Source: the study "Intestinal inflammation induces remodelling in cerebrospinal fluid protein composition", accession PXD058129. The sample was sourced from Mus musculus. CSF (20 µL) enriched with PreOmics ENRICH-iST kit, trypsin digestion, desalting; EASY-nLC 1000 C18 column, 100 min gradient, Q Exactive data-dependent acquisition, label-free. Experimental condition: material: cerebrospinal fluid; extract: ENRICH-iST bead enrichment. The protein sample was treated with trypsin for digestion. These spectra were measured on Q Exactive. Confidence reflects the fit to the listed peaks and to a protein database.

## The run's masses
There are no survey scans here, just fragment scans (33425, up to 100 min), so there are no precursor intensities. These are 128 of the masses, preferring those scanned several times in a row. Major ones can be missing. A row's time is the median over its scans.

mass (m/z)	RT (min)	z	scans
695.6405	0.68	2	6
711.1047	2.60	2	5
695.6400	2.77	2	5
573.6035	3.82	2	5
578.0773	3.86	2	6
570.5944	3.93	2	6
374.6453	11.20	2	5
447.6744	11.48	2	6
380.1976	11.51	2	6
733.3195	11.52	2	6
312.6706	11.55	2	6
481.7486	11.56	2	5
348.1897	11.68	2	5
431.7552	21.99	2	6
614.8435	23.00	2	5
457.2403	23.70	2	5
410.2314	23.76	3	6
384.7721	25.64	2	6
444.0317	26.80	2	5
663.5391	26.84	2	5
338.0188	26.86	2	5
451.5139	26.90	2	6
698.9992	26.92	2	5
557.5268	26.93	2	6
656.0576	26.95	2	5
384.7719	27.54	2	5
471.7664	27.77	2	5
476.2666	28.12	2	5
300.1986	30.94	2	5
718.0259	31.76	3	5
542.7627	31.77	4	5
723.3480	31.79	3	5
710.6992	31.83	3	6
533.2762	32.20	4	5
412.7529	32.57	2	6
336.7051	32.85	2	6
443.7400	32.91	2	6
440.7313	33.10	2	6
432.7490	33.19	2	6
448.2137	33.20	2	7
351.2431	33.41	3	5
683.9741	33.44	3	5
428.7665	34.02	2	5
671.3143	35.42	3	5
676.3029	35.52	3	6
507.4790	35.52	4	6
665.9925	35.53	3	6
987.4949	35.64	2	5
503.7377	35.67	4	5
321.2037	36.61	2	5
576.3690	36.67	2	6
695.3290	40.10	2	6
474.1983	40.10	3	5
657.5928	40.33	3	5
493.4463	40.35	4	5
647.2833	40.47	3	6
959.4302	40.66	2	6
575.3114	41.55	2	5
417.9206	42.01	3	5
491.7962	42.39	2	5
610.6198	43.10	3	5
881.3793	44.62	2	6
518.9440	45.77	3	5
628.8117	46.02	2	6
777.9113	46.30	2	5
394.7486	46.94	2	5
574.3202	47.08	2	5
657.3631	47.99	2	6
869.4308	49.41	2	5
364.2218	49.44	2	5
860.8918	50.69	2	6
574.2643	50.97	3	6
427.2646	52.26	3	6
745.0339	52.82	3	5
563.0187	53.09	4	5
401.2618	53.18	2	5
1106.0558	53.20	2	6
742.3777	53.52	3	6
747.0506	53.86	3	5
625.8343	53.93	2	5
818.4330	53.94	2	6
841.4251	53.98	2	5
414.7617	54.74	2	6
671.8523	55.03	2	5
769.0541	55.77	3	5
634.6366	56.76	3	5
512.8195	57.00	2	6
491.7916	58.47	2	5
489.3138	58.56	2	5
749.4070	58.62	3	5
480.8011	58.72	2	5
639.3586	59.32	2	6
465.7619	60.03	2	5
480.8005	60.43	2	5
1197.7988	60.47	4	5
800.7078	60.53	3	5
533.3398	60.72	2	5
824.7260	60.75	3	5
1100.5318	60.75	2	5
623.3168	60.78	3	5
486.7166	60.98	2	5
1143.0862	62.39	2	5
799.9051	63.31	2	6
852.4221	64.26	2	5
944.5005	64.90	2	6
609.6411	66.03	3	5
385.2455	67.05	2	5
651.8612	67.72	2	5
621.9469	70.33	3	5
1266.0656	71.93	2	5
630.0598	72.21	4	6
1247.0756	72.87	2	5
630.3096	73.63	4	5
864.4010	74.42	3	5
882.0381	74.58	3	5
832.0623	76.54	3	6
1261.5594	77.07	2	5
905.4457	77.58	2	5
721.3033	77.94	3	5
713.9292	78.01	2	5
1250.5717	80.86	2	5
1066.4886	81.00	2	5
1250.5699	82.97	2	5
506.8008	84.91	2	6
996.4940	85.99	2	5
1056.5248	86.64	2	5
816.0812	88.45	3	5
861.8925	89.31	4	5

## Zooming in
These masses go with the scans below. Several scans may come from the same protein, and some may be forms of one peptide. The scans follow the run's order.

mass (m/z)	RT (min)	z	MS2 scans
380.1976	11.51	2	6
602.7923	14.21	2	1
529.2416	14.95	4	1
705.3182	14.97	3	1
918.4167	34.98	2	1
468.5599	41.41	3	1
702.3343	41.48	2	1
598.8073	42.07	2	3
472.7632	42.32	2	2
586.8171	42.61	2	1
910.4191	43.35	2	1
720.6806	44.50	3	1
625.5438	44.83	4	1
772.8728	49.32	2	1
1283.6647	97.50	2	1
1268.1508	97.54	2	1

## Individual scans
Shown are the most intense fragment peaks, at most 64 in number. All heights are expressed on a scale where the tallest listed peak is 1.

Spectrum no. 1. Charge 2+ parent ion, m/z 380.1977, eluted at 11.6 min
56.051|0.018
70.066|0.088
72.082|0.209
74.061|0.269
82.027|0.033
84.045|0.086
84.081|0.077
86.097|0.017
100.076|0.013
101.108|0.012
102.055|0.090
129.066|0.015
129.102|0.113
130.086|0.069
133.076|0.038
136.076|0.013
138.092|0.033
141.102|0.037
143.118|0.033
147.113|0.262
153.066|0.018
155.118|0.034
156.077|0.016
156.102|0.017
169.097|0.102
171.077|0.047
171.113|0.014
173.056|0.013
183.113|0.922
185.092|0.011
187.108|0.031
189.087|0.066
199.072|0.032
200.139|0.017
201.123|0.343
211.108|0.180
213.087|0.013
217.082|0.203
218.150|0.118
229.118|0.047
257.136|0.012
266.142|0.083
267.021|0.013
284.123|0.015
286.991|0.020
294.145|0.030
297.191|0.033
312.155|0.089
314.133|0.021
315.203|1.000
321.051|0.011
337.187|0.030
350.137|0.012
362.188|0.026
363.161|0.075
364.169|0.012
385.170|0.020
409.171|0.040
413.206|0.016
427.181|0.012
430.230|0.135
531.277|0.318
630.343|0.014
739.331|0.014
Candidate: EVTDPAK (prob. 0.99)
Protein: Alpha-2-HS-glycoprotein (Ahsg, P29699)
Peak assignments: 70.07 imm. P; 72.08 imm. V; 74.06 imm. T; 84.05 imm. E-H2O; 84.08 imm. K-NH3; 101.11 imm. K; 102.06 a1; 129.10 y1-H2O; 130.09 y1-NH3; 141.10 int(PA-CO); 147.11 y1; 169.10 int(PA); 185.09 int(DP-CO); 189.09 int(TD-CO); 199.07 int(TD-H2O); 200.14 y2-H2O; 201.12 a2; 211.11 b2-H2O; 213.09 int(DP); 217.08 int(TD); 218.15 y2; 229.12 b2; 257.14 y5-H2O 2+; 266.14 y5 2+; 284.12 int(DPA); 297.19 y3-H2O; 312.16 b3-H2O; 314.13 int(TDP); 315.20 y3; 385.17 int(TDPA); 413.21 y4-NH3; 427.18 b4-H2O; 430.23 y4; 531.28 y5; 630.34 y6

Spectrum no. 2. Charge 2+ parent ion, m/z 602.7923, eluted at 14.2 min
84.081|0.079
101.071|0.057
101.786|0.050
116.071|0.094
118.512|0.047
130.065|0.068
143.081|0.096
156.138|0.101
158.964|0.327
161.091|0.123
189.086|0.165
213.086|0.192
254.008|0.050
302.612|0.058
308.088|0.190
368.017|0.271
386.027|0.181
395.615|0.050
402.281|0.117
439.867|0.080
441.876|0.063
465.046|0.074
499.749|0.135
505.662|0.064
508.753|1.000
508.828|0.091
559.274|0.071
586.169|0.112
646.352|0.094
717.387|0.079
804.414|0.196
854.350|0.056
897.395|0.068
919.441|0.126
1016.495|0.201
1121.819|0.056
Candidate: STPDSAEDVRK (prob. 0.99)
Protein: Alpha-2-HS-glycoprotein (Ahsg, P29699)
Peak assignments: 84.08 imm. K-NH3; 161.09 a2; 189.09 b2; 213.09 int(PD); 402.28 y3; 499.75 y9-H2O 2+; 508.75 y9 2+; 559.27 y10 2+; 646.35 y5; 717.39 y6; 804.41 y7; 919.44 y8; 1016.50 y9

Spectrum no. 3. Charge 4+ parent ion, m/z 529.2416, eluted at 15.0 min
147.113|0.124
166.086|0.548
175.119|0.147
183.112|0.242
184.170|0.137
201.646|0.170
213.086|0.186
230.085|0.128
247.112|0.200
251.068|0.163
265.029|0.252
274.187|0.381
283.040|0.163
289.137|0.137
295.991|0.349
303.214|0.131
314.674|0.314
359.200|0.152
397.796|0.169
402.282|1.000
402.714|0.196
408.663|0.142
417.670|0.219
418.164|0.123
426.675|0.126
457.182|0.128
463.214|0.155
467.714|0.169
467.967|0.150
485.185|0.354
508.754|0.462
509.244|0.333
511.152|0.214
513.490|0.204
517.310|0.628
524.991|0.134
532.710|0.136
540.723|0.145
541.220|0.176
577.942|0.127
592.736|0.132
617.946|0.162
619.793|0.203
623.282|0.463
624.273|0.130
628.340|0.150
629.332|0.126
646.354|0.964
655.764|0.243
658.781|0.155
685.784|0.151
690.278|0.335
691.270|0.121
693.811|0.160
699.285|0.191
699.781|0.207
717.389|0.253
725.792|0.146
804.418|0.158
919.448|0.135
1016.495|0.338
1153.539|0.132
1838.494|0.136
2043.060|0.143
Against scan 2, this peptide measures about 909.37 Da heavier. Shared peaks include scan 2's y3, y5, y6, y7, y8, y9 and y9 2+.
Candidate: VM[Oxidation]HTQC[Carbamidomethyl]HSTPDSAEDVRK (prob. 0.99)
Protein: Alpha-2-HS-glycoprotein (Ahsg, P29699)
Peak assignments: 147.11 y1; 183.11 b2-CH4SO; 201.65 y3 2+; 213.09 int(PD); 247.11 b2; 303.21 y2; 314.67 y5-H2O 2+; 359.20 y6 2+; 402.28 y3; 402.71 y7 2+; 467.71 y16 4+; 467.97 y16 4+ isotope; 508.75 y9 2+; 517.31 y4; 540.72 b9-H2O 2+; 623.28 y16 3+; 628.34 y5-H2O; 629.33 y5-NH3; 646.35 y5; 655.76 b11 2+; 690.28 b12-H2O 2+; 699.29 b12 2+; 699.78 b12 2+ isotope; 717.39 y6; 725.79 b13-H2O 2+; 804.42 y7; 919.45 y8; 1016.50 y9

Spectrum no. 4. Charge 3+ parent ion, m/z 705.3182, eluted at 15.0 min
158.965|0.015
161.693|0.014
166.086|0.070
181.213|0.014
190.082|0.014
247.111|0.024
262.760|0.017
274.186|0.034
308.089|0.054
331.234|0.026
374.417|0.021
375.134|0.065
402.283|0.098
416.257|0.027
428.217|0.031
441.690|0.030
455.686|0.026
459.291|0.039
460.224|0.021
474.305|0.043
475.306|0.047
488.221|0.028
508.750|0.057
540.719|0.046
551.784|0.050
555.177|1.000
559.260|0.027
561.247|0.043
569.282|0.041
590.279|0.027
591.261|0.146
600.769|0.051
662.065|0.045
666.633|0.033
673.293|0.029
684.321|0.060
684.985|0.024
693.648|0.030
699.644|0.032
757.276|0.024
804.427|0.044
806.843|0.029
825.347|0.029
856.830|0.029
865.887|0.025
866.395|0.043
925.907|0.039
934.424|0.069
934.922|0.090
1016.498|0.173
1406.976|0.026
Same neutral mass as scan 3, at another charge and at about the same time. Recurring here: scan 3's b2, y3, y7, y9 and y9 2+.
Candidate: VM[Oxidation]HTQC[Carbamidomethyl]HSTPDSAEDVRK (prob. 0.90)
Protein: Alpha-2-HS-glycoprotein (Ahsg, P29699)
Peak assignments: 247.11 b2; 402.28 y3; 455.69 b7 2+; 460.22 y8 2+; 508.75 y9 2+; 540.72 b9-H2O 2+; 699.64 precursor-NH3 3+; 804.43 y7; 806.84 y14-NH3 2+; 856.83 b15 2+; 865.89 y15 2+; 866.40 y15 2+ isotope; 925.91 y16-NH3 2+; 934.42 y16 2+; 934.92 y16 2+ isotope; 1016.50 y9

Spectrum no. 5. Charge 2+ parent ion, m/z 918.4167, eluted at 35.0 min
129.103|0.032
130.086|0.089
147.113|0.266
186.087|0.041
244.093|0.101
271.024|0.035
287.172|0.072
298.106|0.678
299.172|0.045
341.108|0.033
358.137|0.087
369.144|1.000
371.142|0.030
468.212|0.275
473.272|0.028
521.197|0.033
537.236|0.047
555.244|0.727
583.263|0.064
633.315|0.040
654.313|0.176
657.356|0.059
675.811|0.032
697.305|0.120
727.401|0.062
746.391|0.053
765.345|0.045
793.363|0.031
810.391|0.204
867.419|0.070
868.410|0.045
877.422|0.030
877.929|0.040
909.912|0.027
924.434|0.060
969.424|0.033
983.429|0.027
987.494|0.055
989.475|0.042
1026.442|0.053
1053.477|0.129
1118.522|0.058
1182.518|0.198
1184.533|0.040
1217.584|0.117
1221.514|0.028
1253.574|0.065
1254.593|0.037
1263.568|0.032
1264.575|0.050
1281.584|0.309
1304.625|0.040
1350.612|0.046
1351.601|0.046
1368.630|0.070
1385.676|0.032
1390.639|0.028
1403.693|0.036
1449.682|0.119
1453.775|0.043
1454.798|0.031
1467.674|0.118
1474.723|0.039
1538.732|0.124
Candidate: ANLM[Oxidation]HNLGGEEVSVAC[Trioxidation]K (prob. 0.90)
Protein: Alpha-2-HS-glycoprotein (Ahsg, P29699)
Peak assignments: 129.10 y1-H2O; 130.09 y1-NH3; 147.11 y1; 186.09 b2; 244.09 int(GGE); 298.11 y2; 299.17 b3; 369.14 y3; 468.21 y4; 537.24 y5-H2O; 555.24 y5; 583.26 b5; 633.32 b6-CH4SO; 654.31 y6; 675.81 b13-H2O 2+; 697.31 b6; 746.39 b7-CH4SO; 765.35 y7-H2O; 793.36 b7-NH3; 810.39 b7; 867.42 b8; 909.91 precursor-NH3 2+; 924.43 b9; 969.42 y9; 989.48 b10-CH4SO; 1026.44 y10; 1053.48 b10; 1118.52 b11-CH4SO; 1182.52 b11; 1217.58 b12-CH4SO; 1253.57 y12; 1263.57 b12-H2O; 1264.58 b12-NH3; 1281.58 b12; 1304.63 b13-CH4SO; 1350.61 b13-H2O; 1351.60 b13-NH3; 1368.63 b13; 1390.64 y13; 1403.69 b14-CH4SO; 1449.68 b14-H2O; 1467.67 b14; 1474.72 b15-CH4SO; 1538.73 b15

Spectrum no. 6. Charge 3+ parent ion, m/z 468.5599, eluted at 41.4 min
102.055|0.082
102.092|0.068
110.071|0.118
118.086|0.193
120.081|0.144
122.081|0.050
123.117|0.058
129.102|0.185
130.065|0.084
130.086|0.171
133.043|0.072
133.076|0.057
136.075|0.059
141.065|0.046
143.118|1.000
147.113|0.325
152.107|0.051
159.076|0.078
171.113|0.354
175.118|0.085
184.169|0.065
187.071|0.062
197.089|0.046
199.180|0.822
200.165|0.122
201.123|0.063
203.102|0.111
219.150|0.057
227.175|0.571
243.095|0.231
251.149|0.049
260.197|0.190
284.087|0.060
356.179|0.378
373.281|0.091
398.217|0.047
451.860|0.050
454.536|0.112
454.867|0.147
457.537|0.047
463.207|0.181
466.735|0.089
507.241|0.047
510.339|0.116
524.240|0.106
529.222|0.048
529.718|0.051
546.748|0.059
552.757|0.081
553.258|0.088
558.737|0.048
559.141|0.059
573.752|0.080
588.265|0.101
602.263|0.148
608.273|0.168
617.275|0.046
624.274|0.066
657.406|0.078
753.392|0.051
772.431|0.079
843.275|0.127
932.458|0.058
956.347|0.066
Candidate: AVEGDC[Carbamidomethyl]DFHILK (prob. 0.99)
Protein: Alpha-2-HS-glycoprotein (Ahsg, P29699)
Peak assignments: 102.06 imm. E; 110.07 imm. H; 120.08 imm. F; 129.10 y1-H2O; 130.09 y1-NH3; 133.04 imm. C(cam); 143.12 a2; 147.11 y1; 171.11 b2; 260.20 y2; 373.28 y3; 398.22 int(FHI); 466.74 y7 2+; 510.34 y4; 524.24 y8 2+; 552.76 y9 2+; 553.26 y9 2+ isotope; 608.27 y10-H2O 2+; 617.28 y10 2+; 657.41 y5; 772.43 y6; 932.46 y7

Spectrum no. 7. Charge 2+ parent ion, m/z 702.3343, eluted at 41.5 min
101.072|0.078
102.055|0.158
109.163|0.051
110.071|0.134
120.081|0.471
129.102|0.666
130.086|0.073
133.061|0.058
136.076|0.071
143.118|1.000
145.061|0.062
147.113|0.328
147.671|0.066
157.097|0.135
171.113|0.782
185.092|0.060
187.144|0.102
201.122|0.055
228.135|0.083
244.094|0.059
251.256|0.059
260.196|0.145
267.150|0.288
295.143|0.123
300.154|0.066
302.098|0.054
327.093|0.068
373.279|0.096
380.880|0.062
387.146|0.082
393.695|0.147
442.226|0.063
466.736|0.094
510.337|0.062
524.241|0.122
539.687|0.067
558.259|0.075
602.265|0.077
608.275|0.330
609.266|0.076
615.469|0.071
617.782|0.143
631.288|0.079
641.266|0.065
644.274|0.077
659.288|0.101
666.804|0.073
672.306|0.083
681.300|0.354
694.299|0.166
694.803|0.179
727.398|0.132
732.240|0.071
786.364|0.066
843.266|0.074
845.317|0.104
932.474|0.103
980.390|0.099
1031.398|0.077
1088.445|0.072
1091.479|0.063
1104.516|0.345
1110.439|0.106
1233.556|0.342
The same neutral mass as scan 6, in a different charge state and at about the same time. The peaks in common include scan 6's b2, y1, y2, y3, y4, y7, y7 2+ and y8 2+.
Candidate: AVEGDC[Carbamidomethyl]DFHILK (prob. 0.99)
Protein: Alpha-2-HS-glycoprotein (Ahsg, P29699)
Peak assignments: 102.06 imm. E; 110.07 imm. H; 120.08 imm. F; 129.10 y1-H2O; 130.09 y1-NH3; 143.12 a2; 147.11 y1; 171.11 b2; 260.20 y2; 300.15 b3; 302.10 int(EGD); 373.28 y3; 466.74 y7 2+; 510.34 y4; 524.24 y8 2+; 608.28 y10-H2O 2+; 666.80 y11 2+; 932.47 y7; 1031.40 b9; 1104.52 y9; 1233.56 y10

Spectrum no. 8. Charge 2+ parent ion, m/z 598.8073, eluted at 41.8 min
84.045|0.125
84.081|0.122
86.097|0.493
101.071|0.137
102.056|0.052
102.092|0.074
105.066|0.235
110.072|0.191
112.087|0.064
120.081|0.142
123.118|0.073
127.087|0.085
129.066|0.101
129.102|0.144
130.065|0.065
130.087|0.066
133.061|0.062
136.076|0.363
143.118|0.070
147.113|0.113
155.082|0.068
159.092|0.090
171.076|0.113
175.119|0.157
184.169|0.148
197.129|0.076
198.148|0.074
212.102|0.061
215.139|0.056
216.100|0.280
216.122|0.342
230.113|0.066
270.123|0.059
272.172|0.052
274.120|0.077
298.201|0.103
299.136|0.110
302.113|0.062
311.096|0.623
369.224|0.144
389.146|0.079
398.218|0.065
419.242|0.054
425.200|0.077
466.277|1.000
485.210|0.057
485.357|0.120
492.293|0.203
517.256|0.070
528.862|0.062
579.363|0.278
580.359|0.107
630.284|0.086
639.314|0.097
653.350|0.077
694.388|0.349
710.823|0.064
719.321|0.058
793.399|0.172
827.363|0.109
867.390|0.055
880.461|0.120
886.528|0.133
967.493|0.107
Candidate: GATSWDLPPPR (prob. 0.99)
Protein: Prosaposin receptor GPR37 (Gpr37, Q9QY42)
Peak assignments: 86.10 imm. L/I; 101.07 a2; 112.09 imm. R-NH3; 129.07 b2; 159.09 imm. W; 175.12 y1; 212.10 b3-H2O; 230.11 b3; 272.17 y2; 299.14 b4-H2O; 369.22 y3; 389.15 int(SWD); 466.28 y4; 485.21 b5-H2O; 579.36 y5; 694.39 y6; 880.46 y7; 967.49 y8

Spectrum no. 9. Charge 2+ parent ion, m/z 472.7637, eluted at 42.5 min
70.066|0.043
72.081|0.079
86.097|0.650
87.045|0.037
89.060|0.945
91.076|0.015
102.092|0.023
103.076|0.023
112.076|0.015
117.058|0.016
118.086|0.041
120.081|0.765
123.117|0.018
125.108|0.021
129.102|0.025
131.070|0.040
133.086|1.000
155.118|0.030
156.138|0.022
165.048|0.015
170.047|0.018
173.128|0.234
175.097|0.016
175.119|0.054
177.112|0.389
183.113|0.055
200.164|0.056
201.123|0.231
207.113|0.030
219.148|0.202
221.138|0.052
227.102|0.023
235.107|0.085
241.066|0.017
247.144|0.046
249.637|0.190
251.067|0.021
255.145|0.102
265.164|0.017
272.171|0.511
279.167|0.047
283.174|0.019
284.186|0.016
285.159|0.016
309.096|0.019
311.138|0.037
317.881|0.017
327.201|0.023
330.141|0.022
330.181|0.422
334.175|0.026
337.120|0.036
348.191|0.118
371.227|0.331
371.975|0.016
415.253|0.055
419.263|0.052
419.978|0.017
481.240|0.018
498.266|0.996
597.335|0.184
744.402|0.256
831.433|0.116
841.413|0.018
Candidate: LSFVPEPR (prob. 0.99)
Protein: Prosaposin receptor GPR37 (Gpr37, Q9QY42)
Peak assignments: 70.07 imm. P; 72.08 imm. V; 86.10 imm. L/I; 120.08 imm. F; 173.13 a2; 175.12 y1; 183.11 b2-H2O; 201.12 b2; 207.11 int(SF-CO); 219.15 int(FV-CO); 227.10 int(PE); 235.11 int(SF); 247.14 int(FV); 249.64 y4 2+; 255.15 y2-NH3; 272.17 y2; 330.18 b3-H2O; 334.18 int(SFV); 348.19 b3; 481.24 y4-NH3; 498.27 y4; 597.34 y5; 744.40 y6; 831.43 y7

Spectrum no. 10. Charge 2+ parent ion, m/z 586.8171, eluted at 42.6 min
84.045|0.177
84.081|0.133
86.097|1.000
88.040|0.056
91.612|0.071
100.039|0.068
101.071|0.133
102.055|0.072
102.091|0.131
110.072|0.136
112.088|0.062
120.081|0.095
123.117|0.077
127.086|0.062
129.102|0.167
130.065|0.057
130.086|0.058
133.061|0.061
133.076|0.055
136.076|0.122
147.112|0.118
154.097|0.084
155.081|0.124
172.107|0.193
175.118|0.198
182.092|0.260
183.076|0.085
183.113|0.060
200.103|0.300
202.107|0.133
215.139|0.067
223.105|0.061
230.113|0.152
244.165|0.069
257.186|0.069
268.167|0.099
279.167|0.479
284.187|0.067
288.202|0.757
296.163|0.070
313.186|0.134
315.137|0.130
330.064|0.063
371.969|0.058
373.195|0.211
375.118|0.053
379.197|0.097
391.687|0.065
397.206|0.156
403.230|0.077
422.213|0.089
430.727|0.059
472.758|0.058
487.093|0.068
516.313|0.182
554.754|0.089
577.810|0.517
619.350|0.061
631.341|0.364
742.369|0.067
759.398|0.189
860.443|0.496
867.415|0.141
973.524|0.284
Candidate: QAITQDLDLR (prob. 0.99)
Protein: Reelin (Reln, Q60841)
Peak assignments: 84.05 imm. Q-NH3; 86.10 imm. L/I; 88.04 imm. D; 101.07 a1; 112.09 imm. R-NH3; 172.11 a2; 175.12 y1; 182.09 b2-H2O; 183.08 b2-NH3; 200.10 b2; 215.14 int(IT); 230.11 int(TQ); 288.20 y2; 296.16 b3-NH3; 313.19 b3; 397.21 b4-NH3; 403.23 y3; 422.21 y7-NH3 2+; 430.73 y7 2+; 516.31 y4; 577.81 precursor-H2O 2+; 631.34 y5; 742.37 y6-NH3; 759.40 y6; 860.44 y7; 867.42 b8-H2O; 973.52 y8

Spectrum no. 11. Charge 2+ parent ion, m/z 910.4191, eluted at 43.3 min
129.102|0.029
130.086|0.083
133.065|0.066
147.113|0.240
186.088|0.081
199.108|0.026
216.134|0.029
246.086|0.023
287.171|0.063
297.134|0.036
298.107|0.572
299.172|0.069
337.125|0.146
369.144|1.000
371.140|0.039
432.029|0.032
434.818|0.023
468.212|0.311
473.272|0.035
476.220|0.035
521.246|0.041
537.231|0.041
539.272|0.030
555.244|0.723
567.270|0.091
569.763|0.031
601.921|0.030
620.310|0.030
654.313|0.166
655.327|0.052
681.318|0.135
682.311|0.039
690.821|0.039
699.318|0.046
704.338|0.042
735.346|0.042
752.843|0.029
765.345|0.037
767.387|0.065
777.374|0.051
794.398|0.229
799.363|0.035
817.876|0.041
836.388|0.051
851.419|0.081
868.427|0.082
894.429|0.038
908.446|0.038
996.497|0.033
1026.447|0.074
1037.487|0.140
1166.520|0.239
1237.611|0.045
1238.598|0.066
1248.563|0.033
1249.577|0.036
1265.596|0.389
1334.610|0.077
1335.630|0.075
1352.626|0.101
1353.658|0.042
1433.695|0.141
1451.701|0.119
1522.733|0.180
Compared with scan 5, this peptide measures about 16.00 Da lighter. Recurring here: that scan's b3, y1, y2, y3, y4, y5, y6 and y10. Shifted by that mass: that scan's b5 to 567.27, b6 to 681.32, b7 to 794.40, b8 to 851.42, b9 to 908.45.
Candidate: ANLMHNLGGEEVSVAC[Trioxidation]K (prob. 0.90)
Protein: Alpha-2-HS-glycoprotein (Ahsg, P29699)
Peak assignments: 129.10 y1-H2O; 130.09 y1-NH3; 147.11 y1; 186.09 b2; 298.11 y2; 299.17 b3; 369.14 y3; 468.21 y4; 537.23 y5-H2O; 555.24 y5; 567.27 b5; 654.31 y6; 681.32 b6; 765.35 y7-H2O; 777.37 b7-NH3; 794.40 b7; 817.88 y15 2+; 851.42 b8; 908.45 b9; 1026.45 y10; 1037.49 b10; 1166.52 b11; 1248.56 b12-NH3; 1249.58 b12-NH3 isotope; 1265.60 b12; 1334.61 b13-H2O; 1352.63 b13; 1433.70 b14-H2O; 1451.70 b14; 1522.73 b15

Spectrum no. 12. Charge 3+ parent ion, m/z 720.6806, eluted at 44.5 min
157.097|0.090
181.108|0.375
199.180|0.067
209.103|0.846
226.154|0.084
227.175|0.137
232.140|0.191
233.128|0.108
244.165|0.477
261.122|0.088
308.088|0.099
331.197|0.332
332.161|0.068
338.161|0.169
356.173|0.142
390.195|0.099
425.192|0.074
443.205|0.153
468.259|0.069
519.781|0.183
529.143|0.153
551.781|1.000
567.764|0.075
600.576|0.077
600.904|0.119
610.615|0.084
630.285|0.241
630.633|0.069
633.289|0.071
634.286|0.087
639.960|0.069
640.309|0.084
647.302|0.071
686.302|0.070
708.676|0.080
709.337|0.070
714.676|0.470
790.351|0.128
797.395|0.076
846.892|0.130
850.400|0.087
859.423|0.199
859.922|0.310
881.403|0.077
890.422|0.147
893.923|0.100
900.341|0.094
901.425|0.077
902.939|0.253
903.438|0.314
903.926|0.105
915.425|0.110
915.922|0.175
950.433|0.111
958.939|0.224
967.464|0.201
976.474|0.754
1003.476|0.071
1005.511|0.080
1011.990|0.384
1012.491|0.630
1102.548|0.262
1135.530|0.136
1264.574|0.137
Candidate: HAFSPVASVESASGETLHSPK + a sodium ion in place of a proton (+21.982 Da) (site open) (prob. 0.90)
Protein: Alpha-2-HS-glycoprotein (Ahsg, P29699)
Peak assignments: 157.10 y3-H2O 2+; 181.11 a2; 209.10 b2; 226.15 y2-H2O; 244.17 y2; 331.20 y3; 332.16 int(FSP); 338.16 b3-H2O; 356.17 b3; 390.20 b8-H2O 2+; 425.19 b4-H2O; 443.21 b4; 468.26 y4; 714.68 precursor-H2O 3+; 790.35 b16 2+; 797.40 b8; 846.89 b17 2+; 859.42 y17 2+; 859.92 y17 2+ isotope; 890.42 y8; 893.92 y18-H2O 2+; 902.94 y18 2+; 903.44 y18 2+ isotope; 915.43 b18 2+; 915.92 b18 2+ isotope; 958.94 b19 2+; 967.46 y19-H2O 2+; 976.47 y19 2+; 1003.48 y20-NH3 2+; 1011.99 y20 2+; 1012.49 y20 2+ isotope; 1135.53 y11; 1264.57 y12

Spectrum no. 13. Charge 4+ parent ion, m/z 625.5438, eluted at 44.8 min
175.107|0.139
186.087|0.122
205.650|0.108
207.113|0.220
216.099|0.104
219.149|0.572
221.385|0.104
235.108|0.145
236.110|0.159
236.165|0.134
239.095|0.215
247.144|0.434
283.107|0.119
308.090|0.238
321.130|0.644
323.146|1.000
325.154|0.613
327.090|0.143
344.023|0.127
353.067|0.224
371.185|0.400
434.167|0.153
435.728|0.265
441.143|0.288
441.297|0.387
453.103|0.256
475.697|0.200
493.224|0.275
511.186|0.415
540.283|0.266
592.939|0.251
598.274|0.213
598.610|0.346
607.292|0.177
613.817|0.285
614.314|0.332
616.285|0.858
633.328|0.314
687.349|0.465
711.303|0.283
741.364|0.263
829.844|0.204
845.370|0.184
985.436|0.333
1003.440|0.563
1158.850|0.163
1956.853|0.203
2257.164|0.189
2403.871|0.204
Candidate: RRDPTDPQLFFPTSEGGEM[Oxidation]SSK isolated at M+1 (prob. 0.60)
Protein: Prosaposin receptor GPR37 (Gpr37, Q9QY42), if the peptide is right
Peak assignments: 371.19 b6 2+; 540.28 b9 2+; 613.82 b10 2+; 614.31 b10 2+ isotope; 687.35 b11 2+; 711.30 y7; 741.36 b6; 1956.85 y18-NH3

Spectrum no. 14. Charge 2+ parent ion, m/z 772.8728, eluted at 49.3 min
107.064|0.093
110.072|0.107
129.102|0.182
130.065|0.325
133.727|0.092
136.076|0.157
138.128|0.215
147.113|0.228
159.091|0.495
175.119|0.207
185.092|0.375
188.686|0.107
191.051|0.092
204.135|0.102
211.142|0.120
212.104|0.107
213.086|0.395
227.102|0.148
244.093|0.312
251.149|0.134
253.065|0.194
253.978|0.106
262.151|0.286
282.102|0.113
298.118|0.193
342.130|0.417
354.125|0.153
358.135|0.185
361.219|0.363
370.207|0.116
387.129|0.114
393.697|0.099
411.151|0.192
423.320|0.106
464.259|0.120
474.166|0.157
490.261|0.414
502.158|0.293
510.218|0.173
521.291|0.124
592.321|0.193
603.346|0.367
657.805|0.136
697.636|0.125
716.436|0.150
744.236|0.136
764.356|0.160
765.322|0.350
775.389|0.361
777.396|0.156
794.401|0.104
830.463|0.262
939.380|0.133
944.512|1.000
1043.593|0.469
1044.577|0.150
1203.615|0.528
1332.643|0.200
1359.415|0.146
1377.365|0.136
Candidate: DPEC[Carbamidomethyl]VNNLLEVSR (prob. 0.99)
Protein: Lysosomal protective protein (Ctsa, P16675)
Peak assignments: 175.12 y1; 185.09 a2; 213.09 b2; 227.10 int(PE); 262.15 y2; 342.13 b3; 361.22 y3; 474.17 a4; 490.26 y4; 502.16 b4; 603.35 y5; 716.44 y6; 764.36 precursor-NH3 2+; 830.46 y7; 944.51 y8; 1043.59 y9; 1203.62 y10; 1332.64 y11

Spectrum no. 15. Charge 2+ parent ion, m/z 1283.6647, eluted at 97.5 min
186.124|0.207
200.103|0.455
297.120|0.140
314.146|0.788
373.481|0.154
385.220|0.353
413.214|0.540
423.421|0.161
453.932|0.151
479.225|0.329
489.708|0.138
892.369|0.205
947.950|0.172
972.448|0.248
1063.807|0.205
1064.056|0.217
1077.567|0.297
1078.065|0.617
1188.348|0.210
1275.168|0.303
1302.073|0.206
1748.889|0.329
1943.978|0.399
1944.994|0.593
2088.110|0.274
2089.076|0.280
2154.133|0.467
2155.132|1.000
Candidate: AQNVPLPVSTLVEFVIAATDC[Carbamidomethyl]TAK with a sodium ion in place of a proton (+21.982 Da) (unlocalised) (prob. 0.40)
Protein: Alpha-2-HS-glycoprotein (Ahsg, P29699), if the peptide is right
Peak assignments: 200.10 b2; 297.12 b3-NH3; 314.15 b3; 385.22 a4; 413.21 b4; 479.23 y4; 972.45 y9; 1077.57 y20 2+; 1078.07 y20 2+ isotope; 1275.17 precursor-NH3 2+; 1943.98 y18; 1944.99 y18 isotope; 2088.11 b20; 2154.13 y20; 2155.13 y20 isotope

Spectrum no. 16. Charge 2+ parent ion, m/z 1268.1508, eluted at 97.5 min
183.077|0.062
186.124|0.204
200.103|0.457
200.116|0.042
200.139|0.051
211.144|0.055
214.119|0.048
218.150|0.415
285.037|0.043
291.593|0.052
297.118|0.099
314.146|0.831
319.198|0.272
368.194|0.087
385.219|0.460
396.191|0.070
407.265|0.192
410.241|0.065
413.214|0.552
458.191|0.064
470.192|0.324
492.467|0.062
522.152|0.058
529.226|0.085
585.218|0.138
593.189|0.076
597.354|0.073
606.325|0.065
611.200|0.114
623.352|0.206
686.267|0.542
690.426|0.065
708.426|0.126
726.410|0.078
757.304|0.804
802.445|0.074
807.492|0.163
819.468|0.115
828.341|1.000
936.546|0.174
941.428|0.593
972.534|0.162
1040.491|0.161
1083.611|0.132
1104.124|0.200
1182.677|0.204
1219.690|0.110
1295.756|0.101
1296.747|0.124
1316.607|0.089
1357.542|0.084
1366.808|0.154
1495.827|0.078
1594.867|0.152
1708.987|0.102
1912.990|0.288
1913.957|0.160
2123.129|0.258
Candidate: AQNVPLPVSTLVEFVIAATDC[Trioxidation]TAK (prob. 0.90)
Protein: Alpha-2-HS-glycoprotein (Ahsg, P29699)
Peak assignments: 183.08 b2-NH3; 186.12 int(NV-CO); 200.10 b2; 200.14 y2-H2O; 211.14 int(PL); 214.12 int(NV); 218.15 y2; 297.12 b3-NH3; 314.15 b3; 319.20 y3; 385.22 a4; 396.19 b4-NH3; 407.27 int(VPLP); 413.21 b4; 470.19 y4; 585.22 y5; 606.33 b6-NH3; 623.35 b6; 686.27 y6; 757.30 y7; 802.45 b8-NH3; 819.47 b8; 828.34 y8; 941.43 y9; 1040.49 y10; 1316.61 y12; 1495.83 b14; 1594.87 b15

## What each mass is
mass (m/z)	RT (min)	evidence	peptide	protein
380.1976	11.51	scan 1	EVTDPAK	Ahsg
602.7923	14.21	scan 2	STPDSAEDVRK	Ahsg
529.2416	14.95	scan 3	VM[Oxidation]HTQC[Carbamidomethyl]HSTPDSAEDVRK	Ahsg
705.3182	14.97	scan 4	VM[Oxidation]HTQC[Carbamidomethyl]HSTPDSAEDVRK	Ahsg
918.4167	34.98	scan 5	ANLM[Oxidation]HNLGGEEVSVAC[Trioxidation]K	Ahsg
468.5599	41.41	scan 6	AVEGDC[Carbamidomethyl]DFHILK	Ahsg
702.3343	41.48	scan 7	AVEGDC[Carbamidomethyl]DFHILK	Ahsg
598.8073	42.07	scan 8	GATSWDLPPPR	Gpr37
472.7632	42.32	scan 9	LSFVPEPR	Gpr37
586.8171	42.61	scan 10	QAITQDLDLR	Reln
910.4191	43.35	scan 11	ANLMHNLGGEEVSVAC[Trioxidation]K	Ahsg
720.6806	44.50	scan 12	HAFSPVASVESASGETLHSPK plus a sodium ion in place of a proton (+21.982 Da), site not determined	Ahsg
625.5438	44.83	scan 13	RRDPTDPQLFFPTSEGGEM[Oxidation]SSK isolated at M+1 (uncertain)	Gpr37, if the peptide is right
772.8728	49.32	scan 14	DPEC[Carbamidomethyl]VNNLLEVSR	Ctsa
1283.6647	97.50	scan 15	AQNVPLPVSTLVEFVIAATDC[Carbamidomethyl]TAK, carrying a sodium ion in place of a proton (+21.982 Da) at an undetermined site (only a guess)	Ahsg, if the peptide is right
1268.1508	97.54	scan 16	AQNVPLPVSTLVEFVIAATDC[Trioxidation]TAK	Ahsg

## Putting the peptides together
- Scans 1, 2, 3, 4, 5, 6, 7, 11, 12 and 16: 7 peptides of Alpha-2-HS-glycoprotein (Ahsg, P29699). These scans cover residues 109-120, 127-144, 188-218, 232-248 and 302-322 of its 345 residues. Scan 15 may belong here too.
- Scans 8 and 9: 2 peptides of Prosaposin receptor GPR37 (Gpr37, Q9QY42). These scans cover residues 28-35 and 81-91 of its 600 residues. Scan 13 may belong here too.